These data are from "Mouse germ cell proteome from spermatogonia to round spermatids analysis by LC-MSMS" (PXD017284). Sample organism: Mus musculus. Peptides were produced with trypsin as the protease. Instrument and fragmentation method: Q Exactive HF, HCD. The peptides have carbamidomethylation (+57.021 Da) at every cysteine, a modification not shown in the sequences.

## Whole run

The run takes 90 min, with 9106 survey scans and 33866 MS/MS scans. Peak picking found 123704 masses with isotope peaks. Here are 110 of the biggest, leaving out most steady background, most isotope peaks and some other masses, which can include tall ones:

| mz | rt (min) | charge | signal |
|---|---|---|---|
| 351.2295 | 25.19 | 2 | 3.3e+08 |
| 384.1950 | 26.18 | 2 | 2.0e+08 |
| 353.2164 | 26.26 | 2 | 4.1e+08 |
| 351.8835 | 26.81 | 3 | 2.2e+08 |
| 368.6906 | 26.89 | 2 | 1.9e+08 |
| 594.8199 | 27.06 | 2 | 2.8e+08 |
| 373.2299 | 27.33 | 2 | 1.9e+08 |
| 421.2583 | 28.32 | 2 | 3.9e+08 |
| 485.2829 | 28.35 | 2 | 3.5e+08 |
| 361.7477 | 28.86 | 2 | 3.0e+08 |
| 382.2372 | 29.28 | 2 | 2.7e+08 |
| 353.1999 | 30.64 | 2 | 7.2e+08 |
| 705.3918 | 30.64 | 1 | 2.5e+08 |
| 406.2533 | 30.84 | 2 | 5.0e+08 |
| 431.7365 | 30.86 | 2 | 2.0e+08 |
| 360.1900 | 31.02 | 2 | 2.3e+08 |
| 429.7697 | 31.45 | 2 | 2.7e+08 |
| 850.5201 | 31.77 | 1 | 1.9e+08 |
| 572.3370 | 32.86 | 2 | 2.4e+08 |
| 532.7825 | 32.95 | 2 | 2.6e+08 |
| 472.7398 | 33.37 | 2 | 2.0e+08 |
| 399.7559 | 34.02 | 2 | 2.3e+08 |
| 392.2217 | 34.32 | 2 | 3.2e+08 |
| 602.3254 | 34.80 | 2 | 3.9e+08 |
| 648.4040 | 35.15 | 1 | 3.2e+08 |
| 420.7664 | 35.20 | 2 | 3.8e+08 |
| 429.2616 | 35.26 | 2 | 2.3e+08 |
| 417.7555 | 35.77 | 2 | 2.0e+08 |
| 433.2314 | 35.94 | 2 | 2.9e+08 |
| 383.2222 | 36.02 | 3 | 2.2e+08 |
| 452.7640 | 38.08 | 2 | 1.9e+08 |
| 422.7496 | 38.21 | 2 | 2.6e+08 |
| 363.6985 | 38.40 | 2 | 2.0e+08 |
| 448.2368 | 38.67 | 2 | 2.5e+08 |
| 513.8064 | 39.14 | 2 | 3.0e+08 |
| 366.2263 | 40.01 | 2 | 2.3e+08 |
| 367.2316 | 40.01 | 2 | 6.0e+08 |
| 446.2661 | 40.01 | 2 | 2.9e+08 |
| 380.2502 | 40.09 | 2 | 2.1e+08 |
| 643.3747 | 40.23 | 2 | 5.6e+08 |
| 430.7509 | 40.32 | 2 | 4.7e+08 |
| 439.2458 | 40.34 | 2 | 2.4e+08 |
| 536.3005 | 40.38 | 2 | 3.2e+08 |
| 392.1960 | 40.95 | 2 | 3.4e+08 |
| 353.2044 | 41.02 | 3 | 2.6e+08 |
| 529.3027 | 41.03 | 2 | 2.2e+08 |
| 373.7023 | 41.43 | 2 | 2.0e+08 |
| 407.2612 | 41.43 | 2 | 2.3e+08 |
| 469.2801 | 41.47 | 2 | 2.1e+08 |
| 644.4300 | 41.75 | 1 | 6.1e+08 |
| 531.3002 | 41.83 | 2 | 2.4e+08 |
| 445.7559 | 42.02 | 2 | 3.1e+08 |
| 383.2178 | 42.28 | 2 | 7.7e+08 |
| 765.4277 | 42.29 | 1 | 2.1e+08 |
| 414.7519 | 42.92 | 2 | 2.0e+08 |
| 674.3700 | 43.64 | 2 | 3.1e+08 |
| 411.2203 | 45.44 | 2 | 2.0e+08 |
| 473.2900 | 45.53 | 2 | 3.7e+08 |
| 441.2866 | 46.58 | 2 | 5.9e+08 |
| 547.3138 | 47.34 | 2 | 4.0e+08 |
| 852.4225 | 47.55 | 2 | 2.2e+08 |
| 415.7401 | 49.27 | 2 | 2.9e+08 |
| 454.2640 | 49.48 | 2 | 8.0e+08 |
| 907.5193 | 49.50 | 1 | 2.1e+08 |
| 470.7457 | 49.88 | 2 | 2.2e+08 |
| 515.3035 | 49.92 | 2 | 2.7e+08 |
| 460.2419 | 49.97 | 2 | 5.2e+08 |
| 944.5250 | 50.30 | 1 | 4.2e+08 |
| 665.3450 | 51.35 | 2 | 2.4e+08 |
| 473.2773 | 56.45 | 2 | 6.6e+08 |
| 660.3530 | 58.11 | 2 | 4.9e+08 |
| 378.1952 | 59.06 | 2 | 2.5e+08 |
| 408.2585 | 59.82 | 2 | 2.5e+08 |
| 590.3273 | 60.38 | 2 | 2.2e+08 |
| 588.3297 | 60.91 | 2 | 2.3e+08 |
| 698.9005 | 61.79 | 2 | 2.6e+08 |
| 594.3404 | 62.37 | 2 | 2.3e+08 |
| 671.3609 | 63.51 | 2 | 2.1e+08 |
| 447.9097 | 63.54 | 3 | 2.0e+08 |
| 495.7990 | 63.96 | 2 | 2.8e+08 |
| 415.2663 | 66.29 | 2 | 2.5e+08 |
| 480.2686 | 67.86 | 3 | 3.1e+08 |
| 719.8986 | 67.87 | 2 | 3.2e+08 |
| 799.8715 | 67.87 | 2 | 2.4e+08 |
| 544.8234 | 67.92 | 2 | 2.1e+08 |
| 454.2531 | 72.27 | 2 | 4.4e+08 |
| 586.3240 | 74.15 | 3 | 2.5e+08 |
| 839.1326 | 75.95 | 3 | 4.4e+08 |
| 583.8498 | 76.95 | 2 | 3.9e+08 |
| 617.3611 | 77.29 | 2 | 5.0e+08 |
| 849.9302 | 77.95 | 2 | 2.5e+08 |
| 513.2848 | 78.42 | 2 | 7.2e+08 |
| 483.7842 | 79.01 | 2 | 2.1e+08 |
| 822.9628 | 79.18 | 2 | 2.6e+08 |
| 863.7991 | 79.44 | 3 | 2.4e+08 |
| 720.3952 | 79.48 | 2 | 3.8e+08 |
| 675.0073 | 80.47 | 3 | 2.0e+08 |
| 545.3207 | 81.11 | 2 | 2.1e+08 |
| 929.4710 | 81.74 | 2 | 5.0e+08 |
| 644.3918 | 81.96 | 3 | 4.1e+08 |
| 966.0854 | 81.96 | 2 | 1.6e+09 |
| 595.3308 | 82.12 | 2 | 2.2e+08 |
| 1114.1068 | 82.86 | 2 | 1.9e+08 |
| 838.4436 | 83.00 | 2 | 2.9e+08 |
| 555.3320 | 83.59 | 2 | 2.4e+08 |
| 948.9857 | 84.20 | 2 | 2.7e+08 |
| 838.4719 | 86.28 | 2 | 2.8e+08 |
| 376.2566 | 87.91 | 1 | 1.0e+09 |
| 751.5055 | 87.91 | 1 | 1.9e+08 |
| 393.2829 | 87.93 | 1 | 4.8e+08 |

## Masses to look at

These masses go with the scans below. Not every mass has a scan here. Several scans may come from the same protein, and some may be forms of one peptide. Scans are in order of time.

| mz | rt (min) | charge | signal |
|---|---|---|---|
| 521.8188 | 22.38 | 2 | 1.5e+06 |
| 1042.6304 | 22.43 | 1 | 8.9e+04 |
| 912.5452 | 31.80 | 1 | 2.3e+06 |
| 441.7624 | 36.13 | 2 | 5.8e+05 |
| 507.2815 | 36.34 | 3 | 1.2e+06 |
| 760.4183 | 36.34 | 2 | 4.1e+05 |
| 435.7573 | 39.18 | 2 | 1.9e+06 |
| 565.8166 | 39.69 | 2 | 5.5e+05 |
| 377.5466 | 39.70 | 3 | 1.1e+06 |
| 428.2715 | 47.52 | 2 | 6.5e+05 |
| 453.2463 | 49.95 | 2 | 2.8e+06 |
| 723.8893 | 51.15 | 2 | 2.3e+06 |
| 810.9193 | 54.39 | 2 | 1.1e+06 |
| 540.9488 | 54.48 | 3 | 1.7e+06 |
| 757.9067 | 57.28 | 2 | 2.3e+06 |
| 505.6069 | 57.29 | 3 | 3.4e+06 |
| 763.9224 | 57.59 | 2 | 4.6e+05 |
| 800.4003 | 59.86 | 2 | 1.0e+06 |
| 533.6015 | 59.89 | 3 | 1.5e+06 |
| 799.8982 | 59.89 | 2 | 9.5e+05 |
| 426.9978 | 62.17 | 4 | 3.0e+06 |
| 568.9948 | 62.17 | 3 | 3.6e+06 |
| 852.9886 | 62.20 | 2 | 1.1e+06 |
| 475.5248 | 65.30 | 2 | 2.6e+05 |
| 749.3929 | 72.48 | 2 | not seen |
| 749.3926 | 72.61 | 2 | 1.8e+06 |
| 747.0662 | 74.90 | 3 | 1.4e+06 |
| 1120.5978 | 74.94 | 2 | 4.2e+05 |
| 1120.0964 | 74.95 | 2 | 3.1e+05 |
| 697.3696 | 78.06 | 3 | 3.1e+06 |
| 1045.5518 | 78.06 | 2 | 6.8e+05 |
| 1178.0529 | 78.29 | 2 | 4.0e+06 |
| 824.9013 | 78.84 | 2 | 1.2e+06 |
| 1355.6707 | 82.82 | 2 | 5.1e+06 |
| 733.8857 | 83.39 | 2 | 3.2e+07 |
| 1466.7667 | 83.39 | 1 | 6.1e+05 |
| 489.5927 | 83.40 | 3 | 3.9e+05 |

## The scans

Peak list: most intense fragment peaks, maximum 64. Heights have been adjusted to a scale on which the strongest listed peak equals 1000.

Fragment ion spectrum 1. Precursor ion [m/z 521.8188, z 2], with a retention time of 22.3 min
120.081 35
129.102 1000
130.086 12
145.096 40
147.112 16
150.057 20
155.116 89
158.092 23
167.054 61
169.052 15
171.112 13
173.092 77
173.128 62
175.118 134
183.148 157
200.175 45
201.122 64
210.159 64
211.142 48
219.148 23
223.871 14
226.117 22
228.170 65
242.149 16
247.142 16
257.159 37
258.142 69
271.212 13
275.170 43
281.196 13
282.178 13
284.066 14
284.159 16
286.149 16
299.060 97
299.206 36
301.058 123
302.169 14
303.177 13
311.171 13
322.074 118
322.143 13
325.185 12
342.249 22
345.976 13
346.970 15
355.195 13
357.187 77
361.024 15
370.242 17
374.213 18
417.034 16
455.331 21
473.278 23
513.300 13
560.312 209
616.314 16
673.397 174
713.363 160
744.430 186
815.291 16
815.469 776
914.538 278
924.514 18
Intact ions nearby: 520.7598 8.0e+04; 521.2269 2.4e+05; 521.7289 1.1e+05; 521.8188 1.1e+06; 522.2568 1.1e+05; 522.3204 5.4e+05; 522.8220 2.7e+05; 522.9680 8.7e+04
Marked peaks: 175.118 = y1, 303.177 = y2, 374.213 = y3, 473.278 = y4, 560.312 = y5, 673.397 = y6, 744.430 = y7, 815.469 = y8, 914.538 = y9, 228.170 = b2, 299.206 = b3, 370.242 = b4, 158.092 = y1-17, 286.149 = y2-17, 357.187 = y3-17, 210.159 = b2-18, 211.142 = b2-17, 281.196 = b3-18, 282.178 = b3-17, 200.175 = a2, 271.212 = a3, 342.249 = a4, 171.112 = internal VA, 173.128 = internal IS-28, 201.122 = internal IS, 242.149 = internal VAA, 258.142 = internal SVA
Top hit: KVAAISVAQR, probability 0.99

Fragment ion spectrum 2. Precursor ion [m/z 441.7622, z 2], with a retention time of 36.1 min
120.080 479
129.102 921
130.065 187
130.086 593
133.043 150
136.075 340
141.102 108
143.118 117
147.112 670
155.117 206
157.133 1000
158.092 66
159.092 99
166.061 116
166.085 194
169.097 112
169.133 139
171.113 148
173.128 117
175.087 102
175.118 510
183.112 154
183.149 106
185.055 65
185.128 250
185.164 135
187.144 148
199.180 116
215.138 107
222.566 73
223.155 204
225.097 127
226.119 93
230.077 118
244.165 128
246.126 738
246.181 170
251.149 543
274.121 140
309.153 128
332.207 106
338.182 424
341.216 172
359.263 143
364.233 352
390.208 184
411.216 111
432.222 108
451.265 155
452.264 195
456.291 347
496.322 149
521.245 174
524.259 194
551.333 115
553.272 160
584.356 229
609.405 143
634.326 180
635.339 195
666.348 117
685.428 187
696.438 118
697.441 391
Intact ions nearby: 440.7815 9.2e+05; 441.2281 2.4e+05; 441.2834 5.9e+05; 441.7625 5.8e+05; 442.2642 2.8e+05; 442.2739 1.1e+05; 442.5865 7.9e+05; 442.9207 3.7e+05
Marked peaks: 147.112 = y1, 246.181 = y2, 359.263 = y3, 496.322 = y4, 609.405 = y5, 274.121 = b2, 524.259 = b4, 129.102 = y1-18, 130.086 = y1-17, 133.043 = a1, 246.126 = a2, 364.233 = internal LIH
Top hit: CLIHIVK, probability 0.98

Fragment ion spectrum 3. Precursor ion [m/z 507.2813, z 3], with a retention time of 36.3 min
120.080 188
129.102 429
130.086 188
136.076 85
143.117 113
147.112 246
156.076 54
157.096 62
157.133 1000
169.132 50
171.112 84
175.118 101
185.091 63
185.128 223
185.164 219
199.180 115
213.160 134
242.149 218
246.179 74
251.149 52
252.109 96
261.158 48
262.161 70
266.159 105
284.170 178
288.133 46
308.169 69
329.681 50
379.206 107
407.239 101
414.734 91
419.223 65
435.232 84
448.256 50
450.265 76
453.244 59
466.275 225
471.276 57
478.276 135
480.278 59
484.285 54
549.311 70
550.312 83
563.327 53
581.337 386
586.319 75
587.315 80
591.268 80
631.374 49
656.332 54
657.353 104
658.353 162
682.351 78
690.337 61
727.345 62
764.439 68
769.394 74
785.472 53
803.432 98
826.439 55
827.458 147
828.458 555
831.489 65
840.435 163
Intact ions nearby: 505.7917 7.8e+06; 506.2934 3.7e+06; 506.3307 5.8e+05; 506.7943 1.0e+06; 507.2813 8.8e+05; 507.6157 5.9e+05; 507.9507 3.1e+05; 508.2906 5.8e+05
Marked peaks: 147.112 = y1, 284.170 = y2, 484.285 = y4, 581.337 = y5, 478.276 = b4, 769.394 = b6, 840.435 = b7, 129.102 = y1-18, 130.086 = y1-17, 266.159 = y2-18, 466.275 = y4-18, 563.327 = y5-18, 199.180 = a2, 435.232 = internal PSLH, 136.076 = imm Y
Top hit: LLNHYQAVPSLHK, probability 0.99

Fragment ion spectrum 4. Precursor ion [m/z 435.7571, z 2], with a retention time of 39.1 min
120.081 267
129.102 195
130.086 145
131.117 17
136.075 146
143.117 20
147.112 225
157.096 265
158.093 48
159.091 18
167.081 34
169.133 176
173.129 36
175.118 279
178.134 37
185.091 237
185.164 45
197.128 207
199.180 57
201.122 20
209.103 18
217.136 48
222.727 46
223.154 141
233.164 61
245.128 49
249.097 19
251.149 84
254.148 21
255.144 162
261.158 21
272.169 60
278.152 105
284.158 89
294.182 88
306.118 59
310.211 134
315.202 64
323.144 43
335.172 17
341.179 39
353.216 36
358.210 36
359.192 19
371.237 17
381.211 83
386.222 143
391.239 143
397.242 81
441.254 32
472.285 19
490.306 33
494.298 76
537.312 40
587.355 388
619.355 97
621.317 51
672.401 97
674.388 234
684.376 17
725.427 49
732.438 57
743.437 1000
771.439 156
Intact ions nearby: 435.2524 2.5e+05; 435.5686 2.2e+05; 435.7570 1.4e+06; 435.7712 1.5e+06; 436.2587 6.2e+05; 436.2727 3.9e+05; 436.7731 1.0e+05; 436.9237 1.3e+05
Marked peaks: 147.112 = y1, 278.152 = y2, 391.239 = y3, 490.306 = y4, 587.355 = y5, 294.182 = y5^2+, 674.388 = y6, 771.439 = y7, 386.222 = y7^2+, 197.128 = b2, 284.158 = b3, 381.211 = b4, 129.102 = y1-18, 130.086 = y1-17, 169.133 = a2, 353.216 = a4, 310.211 = internal PVL, 397.242 = internal SPVL, 441.254 = internal PVLM, 494.298 = internal PSPVL
Top hit: VPSPVLMK, probability 0.99

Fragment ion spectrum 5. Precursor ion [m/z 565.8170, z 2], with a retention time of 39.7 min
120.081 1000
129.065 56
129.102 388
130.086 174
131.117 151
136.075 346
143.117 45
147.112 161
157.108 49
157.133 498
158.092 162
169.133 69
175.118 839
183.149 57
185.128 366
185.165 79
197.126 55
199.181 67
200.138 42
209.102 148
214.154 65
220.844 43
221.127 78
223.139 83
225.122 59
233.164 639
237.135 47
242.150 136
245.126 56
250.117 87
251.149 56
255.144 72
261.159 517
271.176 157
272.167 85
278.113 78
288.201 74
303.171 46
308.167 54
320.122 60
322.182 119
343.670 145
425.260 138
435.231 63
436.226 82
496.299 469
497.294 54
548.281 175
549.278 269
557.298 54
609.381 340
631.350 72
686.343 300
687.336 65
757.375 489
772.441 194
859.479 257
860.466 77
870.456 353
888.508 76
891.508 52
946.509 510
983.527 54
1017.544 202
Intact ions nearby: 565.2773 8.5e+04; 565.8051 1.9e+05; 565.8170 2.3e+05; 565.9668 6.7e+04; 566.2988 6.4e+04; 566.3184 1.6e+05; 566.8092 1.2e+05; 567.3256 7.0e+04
Marked peaks: 175.118 = y1, 288.201 = y2, 425.260 = y3, 496.299 = y4, 609.381 = y5, 772.441 = y6, 859.479 = y7, 946.509 = y8, 1017.544 = y9, 185.128 = b2, 157.108 = y1-18, 158.092 = y1-17, 271.176 = y2-17, 157.133 = a2, 557.298 = p-17^2+, 136.075 = imm Y
Top hit: LASSYIAHLR, probability 0.99

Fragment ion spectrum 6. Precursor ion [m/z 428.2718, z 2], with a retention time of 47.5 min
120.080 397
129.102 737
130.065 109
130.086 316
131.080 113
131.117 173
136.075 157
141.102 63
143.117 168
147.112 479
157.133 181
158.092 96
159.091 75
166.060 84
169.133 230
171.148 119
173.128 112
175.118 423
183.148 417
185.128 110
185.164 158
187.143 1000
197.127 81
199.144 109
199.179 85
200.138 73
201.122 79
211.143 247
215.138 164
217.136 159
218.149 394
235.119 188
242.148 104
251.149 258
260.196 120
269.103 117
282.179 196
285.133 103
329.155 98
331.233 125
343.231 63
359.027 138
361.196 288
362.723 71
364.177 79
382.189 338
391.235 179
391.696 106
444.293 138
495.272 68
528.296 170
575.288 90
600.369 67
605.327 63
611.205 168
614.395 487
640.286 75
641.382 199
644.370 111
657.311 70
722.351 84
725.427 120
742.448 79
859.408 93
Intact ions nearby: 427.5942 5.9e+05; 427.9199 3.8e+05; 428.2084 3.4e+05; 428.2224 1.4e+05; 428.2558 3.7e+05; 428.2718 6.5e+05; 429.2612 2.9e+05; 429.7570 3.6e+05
Marked peaks: 175.118 = y1, 444.293 = y4, 614.395 = y6, 742.448 = y7, 242.148 = b2, 158.092 = y1-17, 725.427 = y7-17
Top hit: LQGLGLVR, probability 0.80 or something else, probability 0.20

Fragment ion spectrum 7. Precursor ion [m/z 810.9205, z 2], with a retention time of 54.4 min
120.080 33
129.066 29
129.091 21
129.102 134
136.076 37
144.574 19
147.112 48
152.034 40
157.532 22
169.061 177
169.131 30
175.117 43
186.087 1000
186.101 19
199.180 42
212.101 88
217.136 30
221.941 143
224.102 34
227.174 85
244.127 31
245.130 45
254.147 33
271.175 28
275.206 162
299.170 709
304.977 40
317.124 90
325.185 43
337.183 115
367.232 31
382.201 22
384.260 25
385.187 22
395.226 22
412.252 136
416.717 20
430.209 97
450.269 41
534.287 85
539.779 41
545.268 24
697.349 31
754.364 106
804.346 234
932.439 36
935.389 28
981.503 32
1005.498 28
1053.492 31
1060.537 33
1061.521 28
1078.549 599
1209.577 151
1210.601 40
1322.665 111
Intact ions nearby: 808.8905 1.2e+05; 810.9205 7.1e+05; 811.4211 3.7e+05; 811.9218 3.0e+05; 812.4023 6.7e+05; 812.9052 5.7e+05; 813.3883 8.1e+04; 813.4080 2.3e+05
Marked peaks: 147.112 = y1, 275.206 = y2, 534.287 = y5, 697.349 = y6, 754.364 = y7, 981.503 = y9, 1078.549 = y10, 539.779 = y10^2+, 1209.577 = y11, 1322.665 = y12, 186.087 = b2, 299.170 = b3, 412.252 = b4, 129.102 = y1-18, 1060.537 = y10-18, 1061.521 = y10-17, 169.061 = b2-17, 395.226 = b4-17, 271.175 = a3, 384.260 = a4, 199.180 = internal IL-28, 212.101 = internal PN, 217.136 = internal LM-28, 227.174 = internal IL, 244.127 = internal N(+0.98)K, 245.130 = internal LM, 325.185 = internal PNI, 545.268 = internal PNIGY, 136.076 = imm Y
Top hit: GQILMPNIGYGSN(+0.98)KK, probability 0.98

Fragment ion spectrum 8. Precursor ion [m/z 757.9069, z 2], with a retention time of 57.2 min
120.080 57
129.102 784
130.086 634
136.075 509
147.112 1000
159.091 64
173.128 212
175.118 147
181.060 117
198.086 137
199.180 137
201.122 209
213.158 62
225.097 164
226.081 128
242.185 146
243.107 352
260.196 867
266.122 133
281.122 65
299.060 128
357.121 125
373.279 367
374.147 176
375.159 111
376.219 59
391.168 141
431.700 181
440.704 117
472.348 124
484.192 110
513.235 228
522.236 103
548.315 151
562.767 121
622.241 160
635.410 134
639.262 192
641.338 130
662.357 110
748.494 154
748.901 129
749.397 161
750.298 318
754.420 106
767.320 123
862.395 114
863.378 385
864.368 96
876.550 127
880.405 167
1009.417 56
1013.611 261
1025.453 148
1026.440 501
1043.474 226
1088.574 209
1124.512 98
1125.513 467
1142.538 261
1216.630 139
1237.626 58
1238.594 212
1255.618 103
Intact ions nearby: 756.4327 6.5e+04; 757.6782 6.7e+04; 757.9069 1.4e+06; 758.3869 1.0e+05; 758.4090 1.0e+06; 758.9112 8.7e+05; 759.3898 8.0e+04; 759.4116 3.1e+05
Marked peaks: 147.112 = y1, 260.196 = y2, 373.279 = y3, 472.348 = y4, 635.410 = y5, 748.494 = y6, 876.550 = y7, 1013.611 = y8, 243.107 = b2, 374.147 = b3, 639.262 = b5, 767.320 = b6, 880.405 = b7, 440.704 = b7^2+, 1043.474 = b8, 522.236 = b8^2+, 1142.538 = b9, 1255.618 = b10, 129.102 = y1-18, 130.086 = y1-17, 242.185 = y2-18, 225.097 = b2-18, 226.081 = b2-17, 357.121 = b3-17, 484.192 = b4-18, 622.241 = b5-17, 750.298 = b6-17, 375.159 = b6-18^2+, 862.395 = b7-18, 863.378 = b7-17, 431.700 = b7-18^2+, 1025.453 = b8-18, 1026.440 = b8-17, 513.235 = b8-18^2+, 1125.513 = b9-17, 562.767 = b9-18^2+, 1238.594 = b10-17, 748.901 = p-18^2+, 749.397 = p-17^2+, 213.158 = internal VI, 266.122 = internal QH, 376.219 = internal LYV, 136.075 = imm Y
Top hit: QNMQHQLYVILK, probability 0.99

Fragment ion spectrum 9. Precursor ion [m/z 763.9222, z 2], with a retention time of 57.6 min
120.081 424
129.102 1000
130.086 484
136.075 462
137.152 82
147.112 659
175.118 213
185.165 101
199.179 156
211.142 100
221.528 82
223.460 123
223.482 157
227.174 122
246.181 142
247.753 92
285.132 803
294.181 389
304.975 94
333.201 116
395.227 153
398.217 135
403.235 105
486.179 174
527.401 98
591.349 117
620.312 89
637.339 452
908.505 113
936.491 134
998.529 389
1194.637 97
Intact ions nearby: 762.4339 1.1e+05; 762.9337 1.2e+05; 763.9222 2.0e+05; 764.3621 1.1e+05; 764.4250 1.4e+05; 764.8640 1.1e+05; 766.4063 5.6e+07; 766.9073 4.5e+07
Marked peaks: 147.112 = y1, 294.181 = y2, 395.227 = y3, 591.349 = y5, 285.132 = b2, 398.217 = b3, 936.491 = b8, 129.102 = y1-18, 130.086 = y1-17, 908.505 = a8, 211.142 = internal PI, 120.081 = imm F
Top hit: FHLGDRPIPVTFK, probability 0.99

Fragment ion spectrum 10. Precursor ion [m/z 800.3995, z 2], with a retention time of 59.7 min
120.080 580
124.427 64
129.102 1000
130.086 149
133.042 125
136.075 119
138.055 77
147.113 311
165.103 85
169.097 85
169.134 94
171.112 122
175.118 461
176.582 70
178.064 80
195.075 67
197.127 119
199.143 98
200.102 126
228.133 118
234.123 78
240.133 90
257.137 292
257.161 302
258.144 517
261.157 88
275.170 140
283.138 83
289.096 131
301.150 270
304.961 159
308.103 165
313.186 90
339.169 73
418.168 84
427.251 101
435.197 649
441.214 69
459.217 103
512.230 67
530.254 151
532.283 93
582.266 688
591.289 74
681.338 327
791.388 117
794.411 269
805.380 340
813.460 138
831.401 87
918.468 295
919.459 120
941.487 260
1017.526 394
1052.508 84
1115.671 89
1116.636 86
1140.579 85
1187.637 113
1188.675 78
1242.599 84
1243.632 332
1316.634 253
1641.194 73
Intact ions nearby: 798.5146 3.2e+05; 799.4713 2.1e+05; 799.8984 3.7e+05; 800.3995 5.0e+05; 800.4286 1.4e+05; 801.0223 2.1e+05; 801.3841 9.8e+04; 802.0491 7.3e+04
Marked peaks: 147.113 = y1, 275.170 = y2, 435.197 = y3, 582.266 = y4, 681.338 = y5, 794.411 = y6, 941.487 = y7, 1140.579 = y9, 301.150 = b3, 459.217 = b5, 530.254 = b6, 805.380 = b8, 918.468 = b9, 1017.526 = b10, 129.102 = y1-18, 130.086 = y1-17, 257.161 = y2-18, 258.144 = y2-17, 418.168 = y3-17, 1052.508 = y8-17, 169.097 = b2-17, 283.138 = b3-18, 441.214 = b5-18, 791.388 = p-17^2+, 200.102 = internal AQ, 261.157 = internal FL, 289.096 = internal CQ, 308.103 = internal FC, 120.080 = imm F, 133.042 = imm C(cam)
Top hit: KGDSAAQFLVFCQK picked at isotope +1, probability 0.99

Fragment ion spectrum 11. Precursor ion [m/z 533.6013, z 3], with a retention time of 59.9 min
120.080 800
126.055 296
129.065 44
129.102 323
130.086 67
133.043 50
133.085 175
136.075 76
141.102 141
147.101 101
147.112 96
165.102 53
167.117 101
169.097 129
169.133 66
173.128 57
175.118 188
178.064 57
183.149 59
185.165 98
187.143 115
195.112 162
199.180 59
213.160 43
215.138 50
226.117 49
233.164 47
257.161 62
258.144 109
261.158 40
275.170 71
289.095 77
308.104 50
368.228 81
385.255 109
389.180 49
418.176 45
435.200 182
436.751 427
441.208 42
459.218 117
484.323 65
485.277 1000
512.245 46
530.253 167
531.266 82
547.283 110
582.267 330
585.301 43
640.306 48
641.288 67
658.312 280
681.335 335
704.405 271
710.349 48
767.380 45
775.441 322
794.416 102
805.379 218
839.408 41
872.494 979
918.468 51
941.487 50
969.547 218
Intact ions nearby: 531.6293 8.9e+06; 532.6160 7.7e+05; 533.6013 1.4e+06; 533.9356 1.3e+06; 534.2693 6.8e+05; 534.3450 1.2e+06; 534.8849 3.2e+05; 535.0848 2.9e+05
Marked peaks: 147.112 = y1, 275.170 = y2, 435.200 = y3, 582.267 = y4, 681.335 = y5, 794.416 = y6, 941.487 = y7, 459.218 = b5, 530.253 = b6, 658.312 = b7, 805.379 = b8, 918.468 = b9, 129.102 = y1-18, 130.086 = y1-17, 257.161 = y2-18, 258.144 = y2-17, 418.176 = y3-17, 169.097 = b2-17, 441.208 = b5-18, 512.245 = b6-18, 640.306 = b7-18, 641.288 = b7-17, 120.080 = imm F, 133.043 = imm C(cam)
Top hit: KGDSAAQFLVFCQK, probability 0.99

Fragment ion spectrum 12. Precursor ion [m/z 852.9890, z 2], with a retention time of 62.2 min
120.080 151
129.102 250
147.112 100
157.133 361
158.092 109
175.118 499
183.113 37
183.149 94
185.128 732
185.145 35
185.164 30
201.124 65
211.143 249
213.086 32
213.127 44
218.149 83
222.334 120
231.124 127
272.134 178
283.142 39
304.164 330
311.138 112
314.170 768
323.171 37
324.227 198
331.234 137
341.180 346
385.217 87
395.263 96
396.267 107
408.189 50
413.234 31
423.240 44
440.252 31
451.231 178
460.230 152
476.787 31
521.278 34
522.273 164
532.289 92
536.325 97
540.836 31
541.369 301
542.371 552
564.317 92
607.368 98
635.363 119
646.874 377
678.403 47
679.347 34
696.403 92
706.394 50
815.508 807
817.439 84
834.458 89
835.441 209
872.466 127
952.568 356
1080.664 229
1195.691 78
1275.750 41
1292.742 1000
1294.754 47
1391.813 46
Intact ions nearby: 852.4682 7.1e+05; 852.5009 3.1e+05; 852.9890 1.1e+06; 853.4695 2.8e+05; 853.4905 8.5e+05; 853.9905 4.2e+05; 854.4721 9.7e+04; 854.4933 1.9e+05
Marked peaks: 175.118 = y1, 815.508 = y7, 952.568 = y8, 476.787 = y8^2+, 1080.664 = y9, 540.836 = y9^2+, 1195.691 = y10, 1292.742 = y11, 646.874 = y11^2+, 1391.813 = y12, 696.403 = y12^2+, 185.128 = b2, 314.170 = b3, 413.234 = b4, 158.092 = y1-17, 872.466 = b8-18, 157.133 = a2, 183.149 = internal PL-28, 211.143 = internal PL, 213.086 = internal PD, 341.180 = internal PDK, 440.252 = internal VPDK, 120.080 = imm F
Top hit: ALEVPDKHPLAFVIR, probability 0.99

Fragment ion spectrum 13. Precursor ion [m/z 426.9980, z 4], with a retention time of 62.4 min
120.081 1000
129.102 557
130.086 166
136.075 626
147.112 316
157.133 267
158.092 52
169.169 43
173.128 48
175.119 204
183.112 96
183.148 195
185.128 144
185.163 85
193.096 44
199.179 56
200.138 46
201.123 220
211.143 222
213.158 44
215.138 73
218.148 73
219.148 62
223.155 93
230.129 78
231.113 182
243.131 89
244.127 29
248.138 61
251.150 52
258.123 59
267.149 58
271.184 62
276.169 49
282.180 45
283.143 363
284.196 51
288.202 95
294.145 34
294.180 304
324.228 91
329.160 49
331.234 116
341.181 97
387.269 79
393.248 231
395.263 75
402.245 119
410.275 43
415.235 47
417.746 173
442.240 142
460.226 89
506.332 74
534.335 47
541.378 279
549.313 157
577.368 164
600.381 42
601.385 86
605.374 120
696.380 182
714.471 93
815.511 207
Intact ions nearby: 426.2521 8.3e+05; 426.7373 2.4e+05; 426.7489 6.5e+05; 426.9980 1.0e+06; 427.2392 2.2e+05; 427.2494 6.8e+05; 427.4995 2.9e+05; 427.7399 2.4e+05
The same neutral mass as scan 12, at another charge and at about the same time. Recurring here: that scan's b2, y1 and y7.
Marked peaks: 175.119 = y1, 288.202 = y2, 387.269 = y3, 534.335 = y4, 605.374 = y5, 815.511 = y7, 185.128 = b2, 158.092 = y1-17, 157.133 = a2, 282.180 = internal PLA, 341.181 = internal PDK, 120.081 = imm F
Top hit: ALEVPDKHPLAFVIR, probability 0.99

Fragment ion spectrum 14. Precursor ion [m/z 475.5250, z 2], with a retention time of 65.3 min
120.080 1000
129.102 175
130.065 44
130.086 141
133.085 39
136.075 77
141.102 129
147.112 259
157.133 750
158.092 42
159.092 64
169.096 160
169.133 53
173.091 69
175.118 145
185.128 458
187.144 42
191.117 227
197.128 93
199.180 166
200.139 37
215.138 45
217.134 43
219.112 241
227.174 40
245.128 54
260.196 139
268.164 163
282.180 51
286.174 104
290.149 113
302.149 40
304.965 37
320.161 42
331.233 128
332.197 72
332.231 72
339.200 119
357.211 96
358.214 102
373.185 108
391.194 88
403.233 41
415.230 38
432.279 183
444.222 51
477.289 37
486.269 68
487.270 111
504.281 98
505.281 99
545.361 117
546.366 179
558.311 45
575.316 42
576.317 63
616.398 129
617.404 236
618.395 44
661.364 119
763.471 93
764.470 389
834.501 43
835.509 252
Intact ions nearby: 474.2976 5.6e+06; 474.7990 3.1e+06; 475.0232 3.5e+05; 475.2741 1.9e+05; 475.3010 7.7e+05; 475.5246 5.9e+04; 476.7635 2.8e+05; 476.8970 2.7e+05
Marked peaks: nothing assigned
Top hit: no confident match

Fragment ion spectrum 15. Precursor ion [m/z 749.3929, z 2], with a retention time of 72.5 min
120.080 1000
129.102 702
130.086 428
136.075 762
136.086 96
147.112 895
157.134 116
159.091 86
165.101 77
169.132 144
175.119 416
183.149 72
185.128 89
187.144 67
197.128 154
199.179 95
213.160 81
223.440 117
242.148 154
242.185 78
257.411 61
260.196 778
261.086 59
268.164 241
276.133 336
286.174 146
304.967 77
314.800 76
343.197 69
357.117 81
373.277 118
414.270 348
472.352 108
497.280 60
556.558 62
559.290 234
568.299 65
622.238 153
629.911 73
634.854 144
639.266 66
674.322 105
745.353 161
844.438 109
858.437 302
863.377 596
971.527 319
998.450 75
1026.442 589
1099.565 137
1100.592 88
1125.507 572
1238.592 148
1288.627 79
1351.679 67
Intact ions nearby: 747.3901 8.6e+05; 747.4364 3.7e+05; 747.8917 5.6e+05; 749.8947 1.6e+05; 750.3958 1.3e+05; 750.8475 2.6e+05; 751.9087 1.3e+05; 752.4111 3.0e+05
Relative to scan 8, this peptide measures about 17.03 Da lighter. The peaks in common include that scan's y1, y2, y3 and y4. Shifted by that mass: that scan's b3 to 357.117, b5 to 622.238, b7 to 863.377, b8 to 1026.442, b9 to 1125.507.
Marked peaks: 147.112 = y1, 260.196 = y2, 373.277 = y3, 472.352 = y4, 357.117 = b3, 622.238 = b5, 863.377 = b7, 1026.442 = b8, 1125.507 = b9, 1238.592 = b10, 1351.679 = b11, 129.102 = y1-18, 130.086 = y1-17, 242.185 = y2-18, 998.450 = a8, 213.160 = internal VI, 242.148 = internal QL, 136.075 = imm Y
Top hit: (-17.03)-QNMQHQLYVILK, probability 0.99

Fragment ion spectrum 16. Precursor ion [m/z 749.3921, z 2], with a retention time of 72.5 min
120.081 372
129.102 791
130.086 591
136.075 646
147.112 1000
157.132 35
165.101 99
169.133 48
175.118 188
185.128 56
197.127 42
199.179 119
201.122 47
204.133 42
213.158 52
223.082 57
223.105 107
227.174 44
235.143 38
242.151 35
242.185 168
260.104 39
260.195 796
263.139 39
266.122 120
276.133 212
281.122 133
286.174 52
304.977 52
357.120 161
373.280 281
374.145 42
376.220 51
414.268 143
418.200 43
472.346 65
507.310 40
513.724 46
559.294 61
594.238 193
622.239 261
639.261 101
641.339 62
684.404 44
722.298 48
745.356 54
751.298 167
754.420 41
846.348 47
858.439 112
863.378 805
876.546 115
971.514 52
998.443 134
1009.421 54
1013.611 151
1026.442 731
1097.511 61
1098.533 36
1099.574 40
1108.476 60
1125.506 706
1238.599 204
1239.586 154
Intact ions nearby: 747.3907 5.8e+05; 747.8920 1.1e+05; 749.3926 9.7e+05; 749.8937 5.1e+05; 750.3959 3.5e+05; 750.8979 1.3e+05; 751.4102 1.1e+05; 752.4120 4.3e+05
The same precursor as scan 15 and at about the same time. The peaks in common include that scan's b7, b8, b9, b10, y1, y2, y3 and y4.
Marked peaks: 147.112 = y1, 260.195 = y2, 373.280 = y3, 472.346 = y4, 876.546 = y7, 1013.611 = y8, 507.310 = y8^2+, 357.120 = b3, 622.239 = b5, 863.378 = b7, 1026.442 = b8, 513.724 = b8^2+, 1125.506 = b9, 1238.599 = b10, 129.102 = y1-18, 130.086 = y1-17, 242.185 = y2-18, 846.348 = b7-17, 1009.421 = b8-17, 1108.476 = b9-17, 594.238 = a5, 998.443 = a8, 1097.511 = a9, 199.179 = internal IL-28, 213.158 = internal VI, 227.174 = internal IL, 235.143 = internal YV-28, 260.104 = internal MQ, 263.139 = internal YV, 266.122 = internal QH, 374.145 = internal NMQ, 376.220 = internal LYV, 136.075 = imm Y
Top hit: (-17.03)-QNMQHQLYVILK, probability 0.99

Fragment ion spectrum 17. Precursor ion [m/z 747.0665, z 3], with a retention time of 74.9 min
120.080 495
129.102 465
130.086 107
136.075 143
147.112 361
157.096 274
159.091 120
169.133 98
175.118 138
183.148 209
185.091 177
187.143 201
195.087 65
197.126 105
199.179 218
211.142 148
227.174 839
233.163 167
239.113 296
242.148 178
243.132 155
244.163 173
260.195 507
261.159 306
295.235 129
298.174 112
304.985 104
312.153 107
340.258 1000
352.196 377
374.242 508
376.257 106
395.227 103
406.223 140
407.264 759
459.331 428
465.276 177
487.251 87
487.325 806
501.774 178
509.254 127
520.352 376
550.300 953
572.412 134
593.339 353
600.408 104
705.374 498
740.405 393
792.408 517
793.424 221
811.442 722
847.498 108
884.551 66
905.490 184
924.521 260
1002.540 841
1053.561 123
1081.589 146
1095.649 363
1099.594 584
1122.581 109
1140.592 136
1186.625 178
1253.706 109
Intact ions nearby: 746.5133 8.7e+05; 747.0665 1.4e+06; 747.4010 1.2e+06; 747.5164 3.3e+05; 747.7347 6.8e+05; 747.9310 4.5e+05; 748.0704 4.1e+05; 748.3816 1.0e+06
Marked peaks: 147.112 = y1, 509.254 = y5, 705.374 = y7, 792.408 = y8, 905.490 = y9, 1002.540 = y10, 501.774 = y10^2+, 1099.594 = y11, 550.300 = y11^2+, 1186.625 = y12, 239.113 = b2, 352.196 = b3, 465.276 = b4, 593.339 = b5, 740.405 = b6, 811.442 = b7, 406.223 = b7^2+, 924.521 = b8, 1053.561 = b9, 1140.592 = b10, 129.102 = y1-18, 130.086 = y1-17, 159.091 = y3-18^2+, 1081.589 = y11-18, 793.424 = b7-18, 1122.581 = b10-18, 157.096 = internal SP-28, 169.133 = internal PV-28, 183.148 = internal PI-28, 185.091 = internal SP, 197.126 = internal PV, 199.179 = internal LL-28, 211.142 = internal PI, 227.174 = internal LL, 242.148 = internal LQ, 243.132 = internal LE, 298.174 = internal PIS, 395.227 = internal SPPI, 120.080 = imm F
Top hit: THLLQFALESPPISPVSSTSK, probability 0.99

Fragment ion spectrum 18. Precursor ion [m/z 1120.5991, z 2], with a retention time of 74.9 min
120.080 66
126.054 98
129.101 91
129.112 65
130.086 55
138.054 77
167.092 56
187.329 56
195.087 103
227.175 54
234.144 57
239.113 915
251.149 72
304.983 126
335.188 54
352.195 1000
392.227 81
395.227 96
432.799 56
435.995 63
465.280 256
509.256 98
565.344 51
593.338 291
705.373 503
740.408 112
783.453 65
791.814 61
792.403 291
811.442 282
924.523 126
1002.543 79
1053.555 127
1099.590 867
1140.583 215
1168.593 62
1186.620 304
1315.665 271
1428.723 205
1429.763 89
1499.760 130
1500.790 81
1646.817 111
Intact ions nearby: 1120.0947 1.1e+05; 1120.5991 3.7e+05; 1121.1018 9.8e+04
Marked peaks: 234.144 = y2, 335.188 = y3, 509.256 = y5, 705.373 = y7, 792.403 = y8, 1002.543 = y10, 1099.590 = y11, 1186.620 = y12, 1315.665 = y13, 239.113 = b2, 352.195 = b3, 465.280 = b4, 593.338 = b5, 740.408 = b6, 811.442 = b7, 924.523 = b8, 1053.555 = b9, 1140.583 = b10, 129.101 = y1-18, 130.086 = y1-17, 1429.763 = b13-18, 565.344 = a5, 227.175 = internal LL, 251.149 = internal HL, 395.227 = internal SPPI, 120.080 = imm F
Top hit: THLLQFALESPPISPVSSTSK picked at isotope +1, probability 0.99

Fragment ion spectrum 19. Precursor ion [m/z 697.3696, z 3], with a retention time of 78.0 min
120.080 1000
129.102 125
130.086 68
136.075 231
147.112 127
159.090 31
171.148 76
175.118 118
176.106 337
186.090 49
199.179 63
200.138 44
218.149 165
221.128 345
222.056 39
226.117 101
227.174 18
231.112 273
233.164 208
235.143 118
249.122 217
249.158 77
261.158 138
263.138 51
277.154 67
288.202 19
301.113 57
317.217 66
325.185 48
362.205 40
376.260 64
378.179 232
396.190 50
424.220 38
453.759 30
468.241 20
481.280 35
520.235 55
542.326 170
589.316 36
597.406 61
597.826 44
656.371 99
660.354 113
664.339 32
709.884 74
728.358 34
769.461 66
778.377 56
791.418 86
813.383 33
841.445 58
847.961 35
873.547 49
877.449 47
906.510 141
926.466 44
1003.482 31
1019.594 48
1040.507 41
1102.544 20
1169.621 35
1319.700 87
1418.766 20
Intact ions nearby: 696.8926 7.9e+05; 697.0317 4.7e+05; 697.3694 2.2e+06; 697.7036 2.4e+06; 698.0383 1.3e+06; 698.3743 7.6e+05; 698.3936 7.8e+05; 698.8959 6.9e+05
Marked peaks: 147.112 = y1, 218.149 = y2, 317.217 = y3, 542.326 = y5, 656.371 = y6, 906.510 = y8, 453.759 = y8^2+, 1019.594 = y9, 1319.700 = y12, 660.354 = y12^2+, 1418.766 = y13, 709.884 = y13^2+, 791.418 = y14^2+, 847.961 = y15^2+, 249.122 = b2, 396.190 = b3, 129.102 = y1-18, 130.086 = y1-17, 200.138 = y2-18, 231.112 = b2-18, 378.179 = b3-18, 221.128 = a2, 226.117 = internal PQ, 233.164 = internal FL-28, 235.143 = internal YV-28, 249.158 = internal LY-28, 261.158 = internal FL, 263.138 = internal YV, 277.154 = internal LY, 301.113 = internal GDQ, 325.185 = internal LNP, 362.205 = internal TFL, 424.220 = internal FLY, 120.080 = imm F, 136.075 = imm Y
Top hit: FTFLYVGDQLHLNPQVAK, probability 0.99

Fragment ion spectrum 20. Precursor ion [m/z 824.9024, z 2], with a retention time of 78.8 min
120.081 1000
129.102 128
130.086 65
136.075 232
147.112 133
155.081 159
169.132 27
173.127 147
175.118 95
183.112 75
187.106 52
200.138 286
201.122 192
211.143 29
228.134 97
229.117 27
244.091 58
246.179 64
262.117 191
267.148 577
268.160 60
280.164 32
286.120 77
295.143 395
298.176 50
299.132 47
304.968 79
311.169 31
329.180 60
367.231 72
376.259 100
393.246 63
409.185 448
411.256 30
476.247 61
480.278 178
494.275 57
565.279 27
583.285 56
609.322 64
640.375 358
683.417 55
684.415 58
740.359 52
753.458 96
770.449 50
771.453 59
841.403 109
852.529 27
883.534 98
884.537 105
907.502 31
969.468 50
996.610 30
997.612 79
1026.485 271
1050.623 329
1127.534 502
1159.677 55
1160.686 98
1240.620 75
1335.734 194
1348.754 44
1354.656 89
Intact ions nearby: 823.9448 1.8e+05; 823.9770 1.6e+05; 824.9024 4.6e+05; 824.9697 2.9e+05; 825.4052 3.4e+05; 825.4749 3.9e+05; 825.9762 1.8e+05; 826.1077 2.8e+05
Marked peaks: 147.112 = y1, 246.179 = y2, 393.246 = y3, 480.278 = y4, 609.322 = y5, 740.359 = y6, 841.403 = y7, 969.468 = y8, 1026.485 = y9, 1127.534 = y10, 1240.620 = y11, 1354.656 = y12, 295.143 = b2, 409.185 = b3, 129.102 = y1-18, 130.086 = y1-17, 267.148 = a2, 200.138 = internal NI-28, 228.134 = internal NI, 262.117 = internal FN, 311.169 = internal NIT-18, 329.180 = internal NIT, 476.247 = internal FNIT, 120.081 = imm F
Top hit: FFNITGQTMESFVK, probability 0.99

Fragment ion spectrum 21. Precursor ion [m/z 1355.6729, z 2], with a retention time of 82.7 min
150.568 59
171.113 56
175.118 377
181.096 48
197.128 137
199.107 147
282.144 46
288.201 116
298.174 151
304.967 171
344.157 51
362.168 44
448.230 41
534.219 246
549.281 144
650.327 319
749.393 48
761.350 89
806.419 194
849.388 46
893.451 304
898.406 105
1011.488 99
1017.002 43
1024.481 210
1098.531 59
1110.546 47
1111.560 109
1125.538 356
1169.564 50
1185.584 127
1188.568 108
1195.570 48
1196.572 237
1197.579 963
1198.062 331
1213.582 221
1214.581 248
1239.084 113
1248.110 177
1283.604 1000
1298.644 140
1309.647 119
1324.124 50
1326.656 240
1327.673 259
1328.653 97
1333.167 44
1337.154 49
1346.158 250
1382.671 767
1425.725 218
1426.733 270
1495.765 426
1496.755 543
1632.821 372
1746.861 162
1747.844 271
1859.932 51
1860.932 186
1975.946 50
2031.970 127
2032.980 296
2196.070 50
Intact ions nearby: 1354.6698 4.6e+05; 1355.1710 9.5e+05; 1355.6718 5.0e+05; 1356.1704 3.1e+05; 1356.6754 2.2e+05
Marked peaks: nothing assigned
Top hit: no reliable match

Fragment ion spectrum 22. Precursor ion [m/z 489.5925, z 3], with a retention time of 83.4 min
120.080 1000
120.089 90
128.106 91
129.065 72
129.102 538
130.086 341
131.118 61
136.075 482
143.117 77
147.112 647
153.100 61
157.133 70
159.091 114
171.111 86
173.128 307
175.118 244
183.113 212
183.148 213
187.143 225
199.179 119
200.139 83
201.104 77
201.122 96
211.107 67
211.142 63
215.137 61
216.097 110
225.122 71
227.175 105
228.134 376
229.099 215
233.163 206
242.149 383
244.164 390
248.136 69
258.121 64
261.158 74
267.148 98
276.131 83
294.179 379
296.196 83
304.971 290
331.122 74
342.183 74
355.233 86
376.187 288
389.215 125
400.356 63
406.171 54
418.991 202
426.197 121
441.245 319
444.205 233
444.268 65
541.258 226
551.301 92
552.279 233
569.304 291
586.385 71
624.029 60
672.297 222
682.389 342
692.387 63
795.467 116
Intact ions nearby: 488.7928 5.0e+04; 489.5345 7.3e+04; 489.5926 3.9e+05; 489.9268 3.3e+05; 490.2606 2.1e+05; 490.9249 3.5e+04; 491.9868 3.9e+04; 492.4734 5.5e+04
Marked peaks: 147.112 = y1, 294.179 = y2, 441.245 = y3, 569.304 = y4, 682.389 = y5, 795.467 = y6, 228.134 = b2, 444.205 = b4, 541.258 = b5, 672.297 = b6, 129.102 = y1-18, 130.086 = y1-17, 552.279 = y4-17, 211.107 = b2-17, 426.197 = b4-18, 200.139 = a2, 199.179 = internal LL-28, 201.104 = internal PM-28, 216.097 = internal NT, 227.175 = internal LL, 229.099 = internal PM, 242.149 = internal LQ, 248.136 = internal QF-28, 276.131 = internal QF, 331.122 = internal NTD, 342.183 = internal PML, 355.233 = internal LLQ, 389.215 = internal LQF, 120.080 = imm F
Top hit: LNTDPMLLQFFK, probability 0.99

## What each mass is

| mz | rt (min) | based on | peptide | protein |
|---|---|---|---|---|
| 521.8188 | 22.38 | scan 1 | KVAAISVAQR | Dhx40 |
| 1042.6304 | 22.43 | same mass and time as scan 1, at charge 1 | KVAAISVAQR | Dhx40 |
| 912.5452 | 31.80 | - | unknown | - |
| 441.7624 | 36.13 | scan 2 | CLIHIVK | Rrp12 |
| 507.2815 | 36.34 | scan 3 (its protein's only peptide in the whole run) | LLNHYQAVPSLHK | Extl2 (rests on one peptide) |
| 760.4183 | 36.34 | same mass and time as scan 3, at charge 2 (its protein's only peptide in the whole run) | LLNHYQAVPSLHK | Extl2 (rests on one peptide) |
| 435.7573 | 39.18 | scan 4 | VPSPVLMK | Rrp12 |
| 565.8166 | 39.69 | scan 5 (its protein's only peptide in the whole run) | LASSYIAHLR | Tcf21 (or a close relative) (rests on one peptide) |
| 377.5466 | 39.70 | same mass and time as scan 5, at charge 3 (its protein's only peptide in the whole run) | LASSYIAHLR | Tcf21 (or a close relative) (rests on one peptide) |
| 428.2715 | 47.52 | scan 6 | LQGLGLVR (uncertain) | a variant or close relative of Iqgap1, if the peptide is right |
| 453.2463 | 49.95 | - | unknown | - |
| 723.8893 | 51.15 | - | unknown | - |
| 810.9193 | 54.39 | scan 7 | GQILMPNIGYGSN(+0.98)KK | Rpl32 |
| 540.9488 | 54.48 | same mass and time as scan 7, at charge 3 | GQILMPNIGYGSN(+0.98)KK | Rpl32 |
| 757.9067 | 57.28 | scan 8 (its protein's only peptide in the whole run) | QNMQHQLYVILK | Cep55 (rests on one peptide) |
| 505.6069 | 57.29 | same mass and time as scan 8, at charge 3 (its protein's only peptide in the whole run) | QNMQHQLYVILK | Cep55 (rests on one peptide) |
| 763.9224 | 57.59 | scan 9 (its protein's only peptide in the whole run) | FHLGDRPIPVTFK | Trabd (rests on one peptide) |
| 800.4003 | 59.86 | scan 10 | KGDSAAQFLVFCQK picked at isotope +1 | Nsd2 |
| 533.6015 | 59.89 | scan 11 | KGDSAAQFLVFCQK | Nsd2 |
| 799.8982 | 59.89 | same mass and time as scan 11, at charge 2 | KGDSAAQFLVFCQK | Nsd2 |
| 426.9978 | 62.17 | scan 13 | ALEVPDKHPLAFVIR | Rpl7l1 |
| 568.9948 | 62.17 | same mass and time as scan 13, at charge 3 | ALEVPDKHPLAFVIR | Rpl7l1 |
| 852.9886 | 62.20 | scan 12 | ALEVPDKHPLAFVIR | Rpl7l1 |
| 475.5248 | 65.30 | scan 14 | unknown | - |
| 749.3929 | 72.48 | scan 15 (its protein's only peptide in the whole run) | (-17.03)-QNMQHQLYVILK | Cep55 (rests on one peptide) |
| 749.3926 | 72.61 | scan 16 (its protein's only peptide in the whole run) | (-17.03)-QNMQHQLYVILK | Cep55 (rests on one peptide) |
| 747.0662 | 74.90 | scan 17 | THLLQFALESPPISPVSSTSK | Rad18 |
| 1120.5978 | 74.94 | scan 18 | THLLQFALESPPISPVSSTSK picked at isotope +1 | Rad18 |
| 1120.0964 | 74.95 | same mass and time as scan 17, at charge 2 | THLLQFALESPPISPVSSTSK | Rad18 |
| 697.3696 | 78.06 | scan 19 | FTFLYVGDQLHLNPQVAK | Nsd2 |
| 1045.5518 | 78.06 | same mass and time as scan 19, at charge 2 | FTFLYVGDQLHLNPQVAK | Nsd2 |
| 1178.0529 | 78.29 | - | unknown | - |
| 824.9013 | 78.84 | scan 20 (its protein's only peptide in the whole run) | FFNITGQTMESFVK | Hsf2bp (rests on one peptide) |
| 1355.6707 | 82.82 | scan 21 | unknown | - |
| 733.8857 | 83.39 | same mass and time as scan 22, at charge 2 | LNTDPMLLQFFK | Usp7 |
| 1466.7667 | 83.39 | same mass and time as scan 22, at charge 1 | LNTDPMLLQFFK | Usp7 |
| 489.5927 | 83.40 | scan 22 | LNTDPMLLQFFK | Usp7 |

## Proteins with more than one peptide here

- Scans 2 and 4: 2 peptides of RRP12-like protein (Rrp12, Q6P5B0). These scans cover residues 178-185 and 840-846 of its 1295 residues.
- Scans 10, 11 and 19: 2 peptides of Histone-lysine N-methyltransferase NSD2 (Nsd2, Q8BVE8). These scans cover residues 344-361 and 453-466 of its 1365 residues.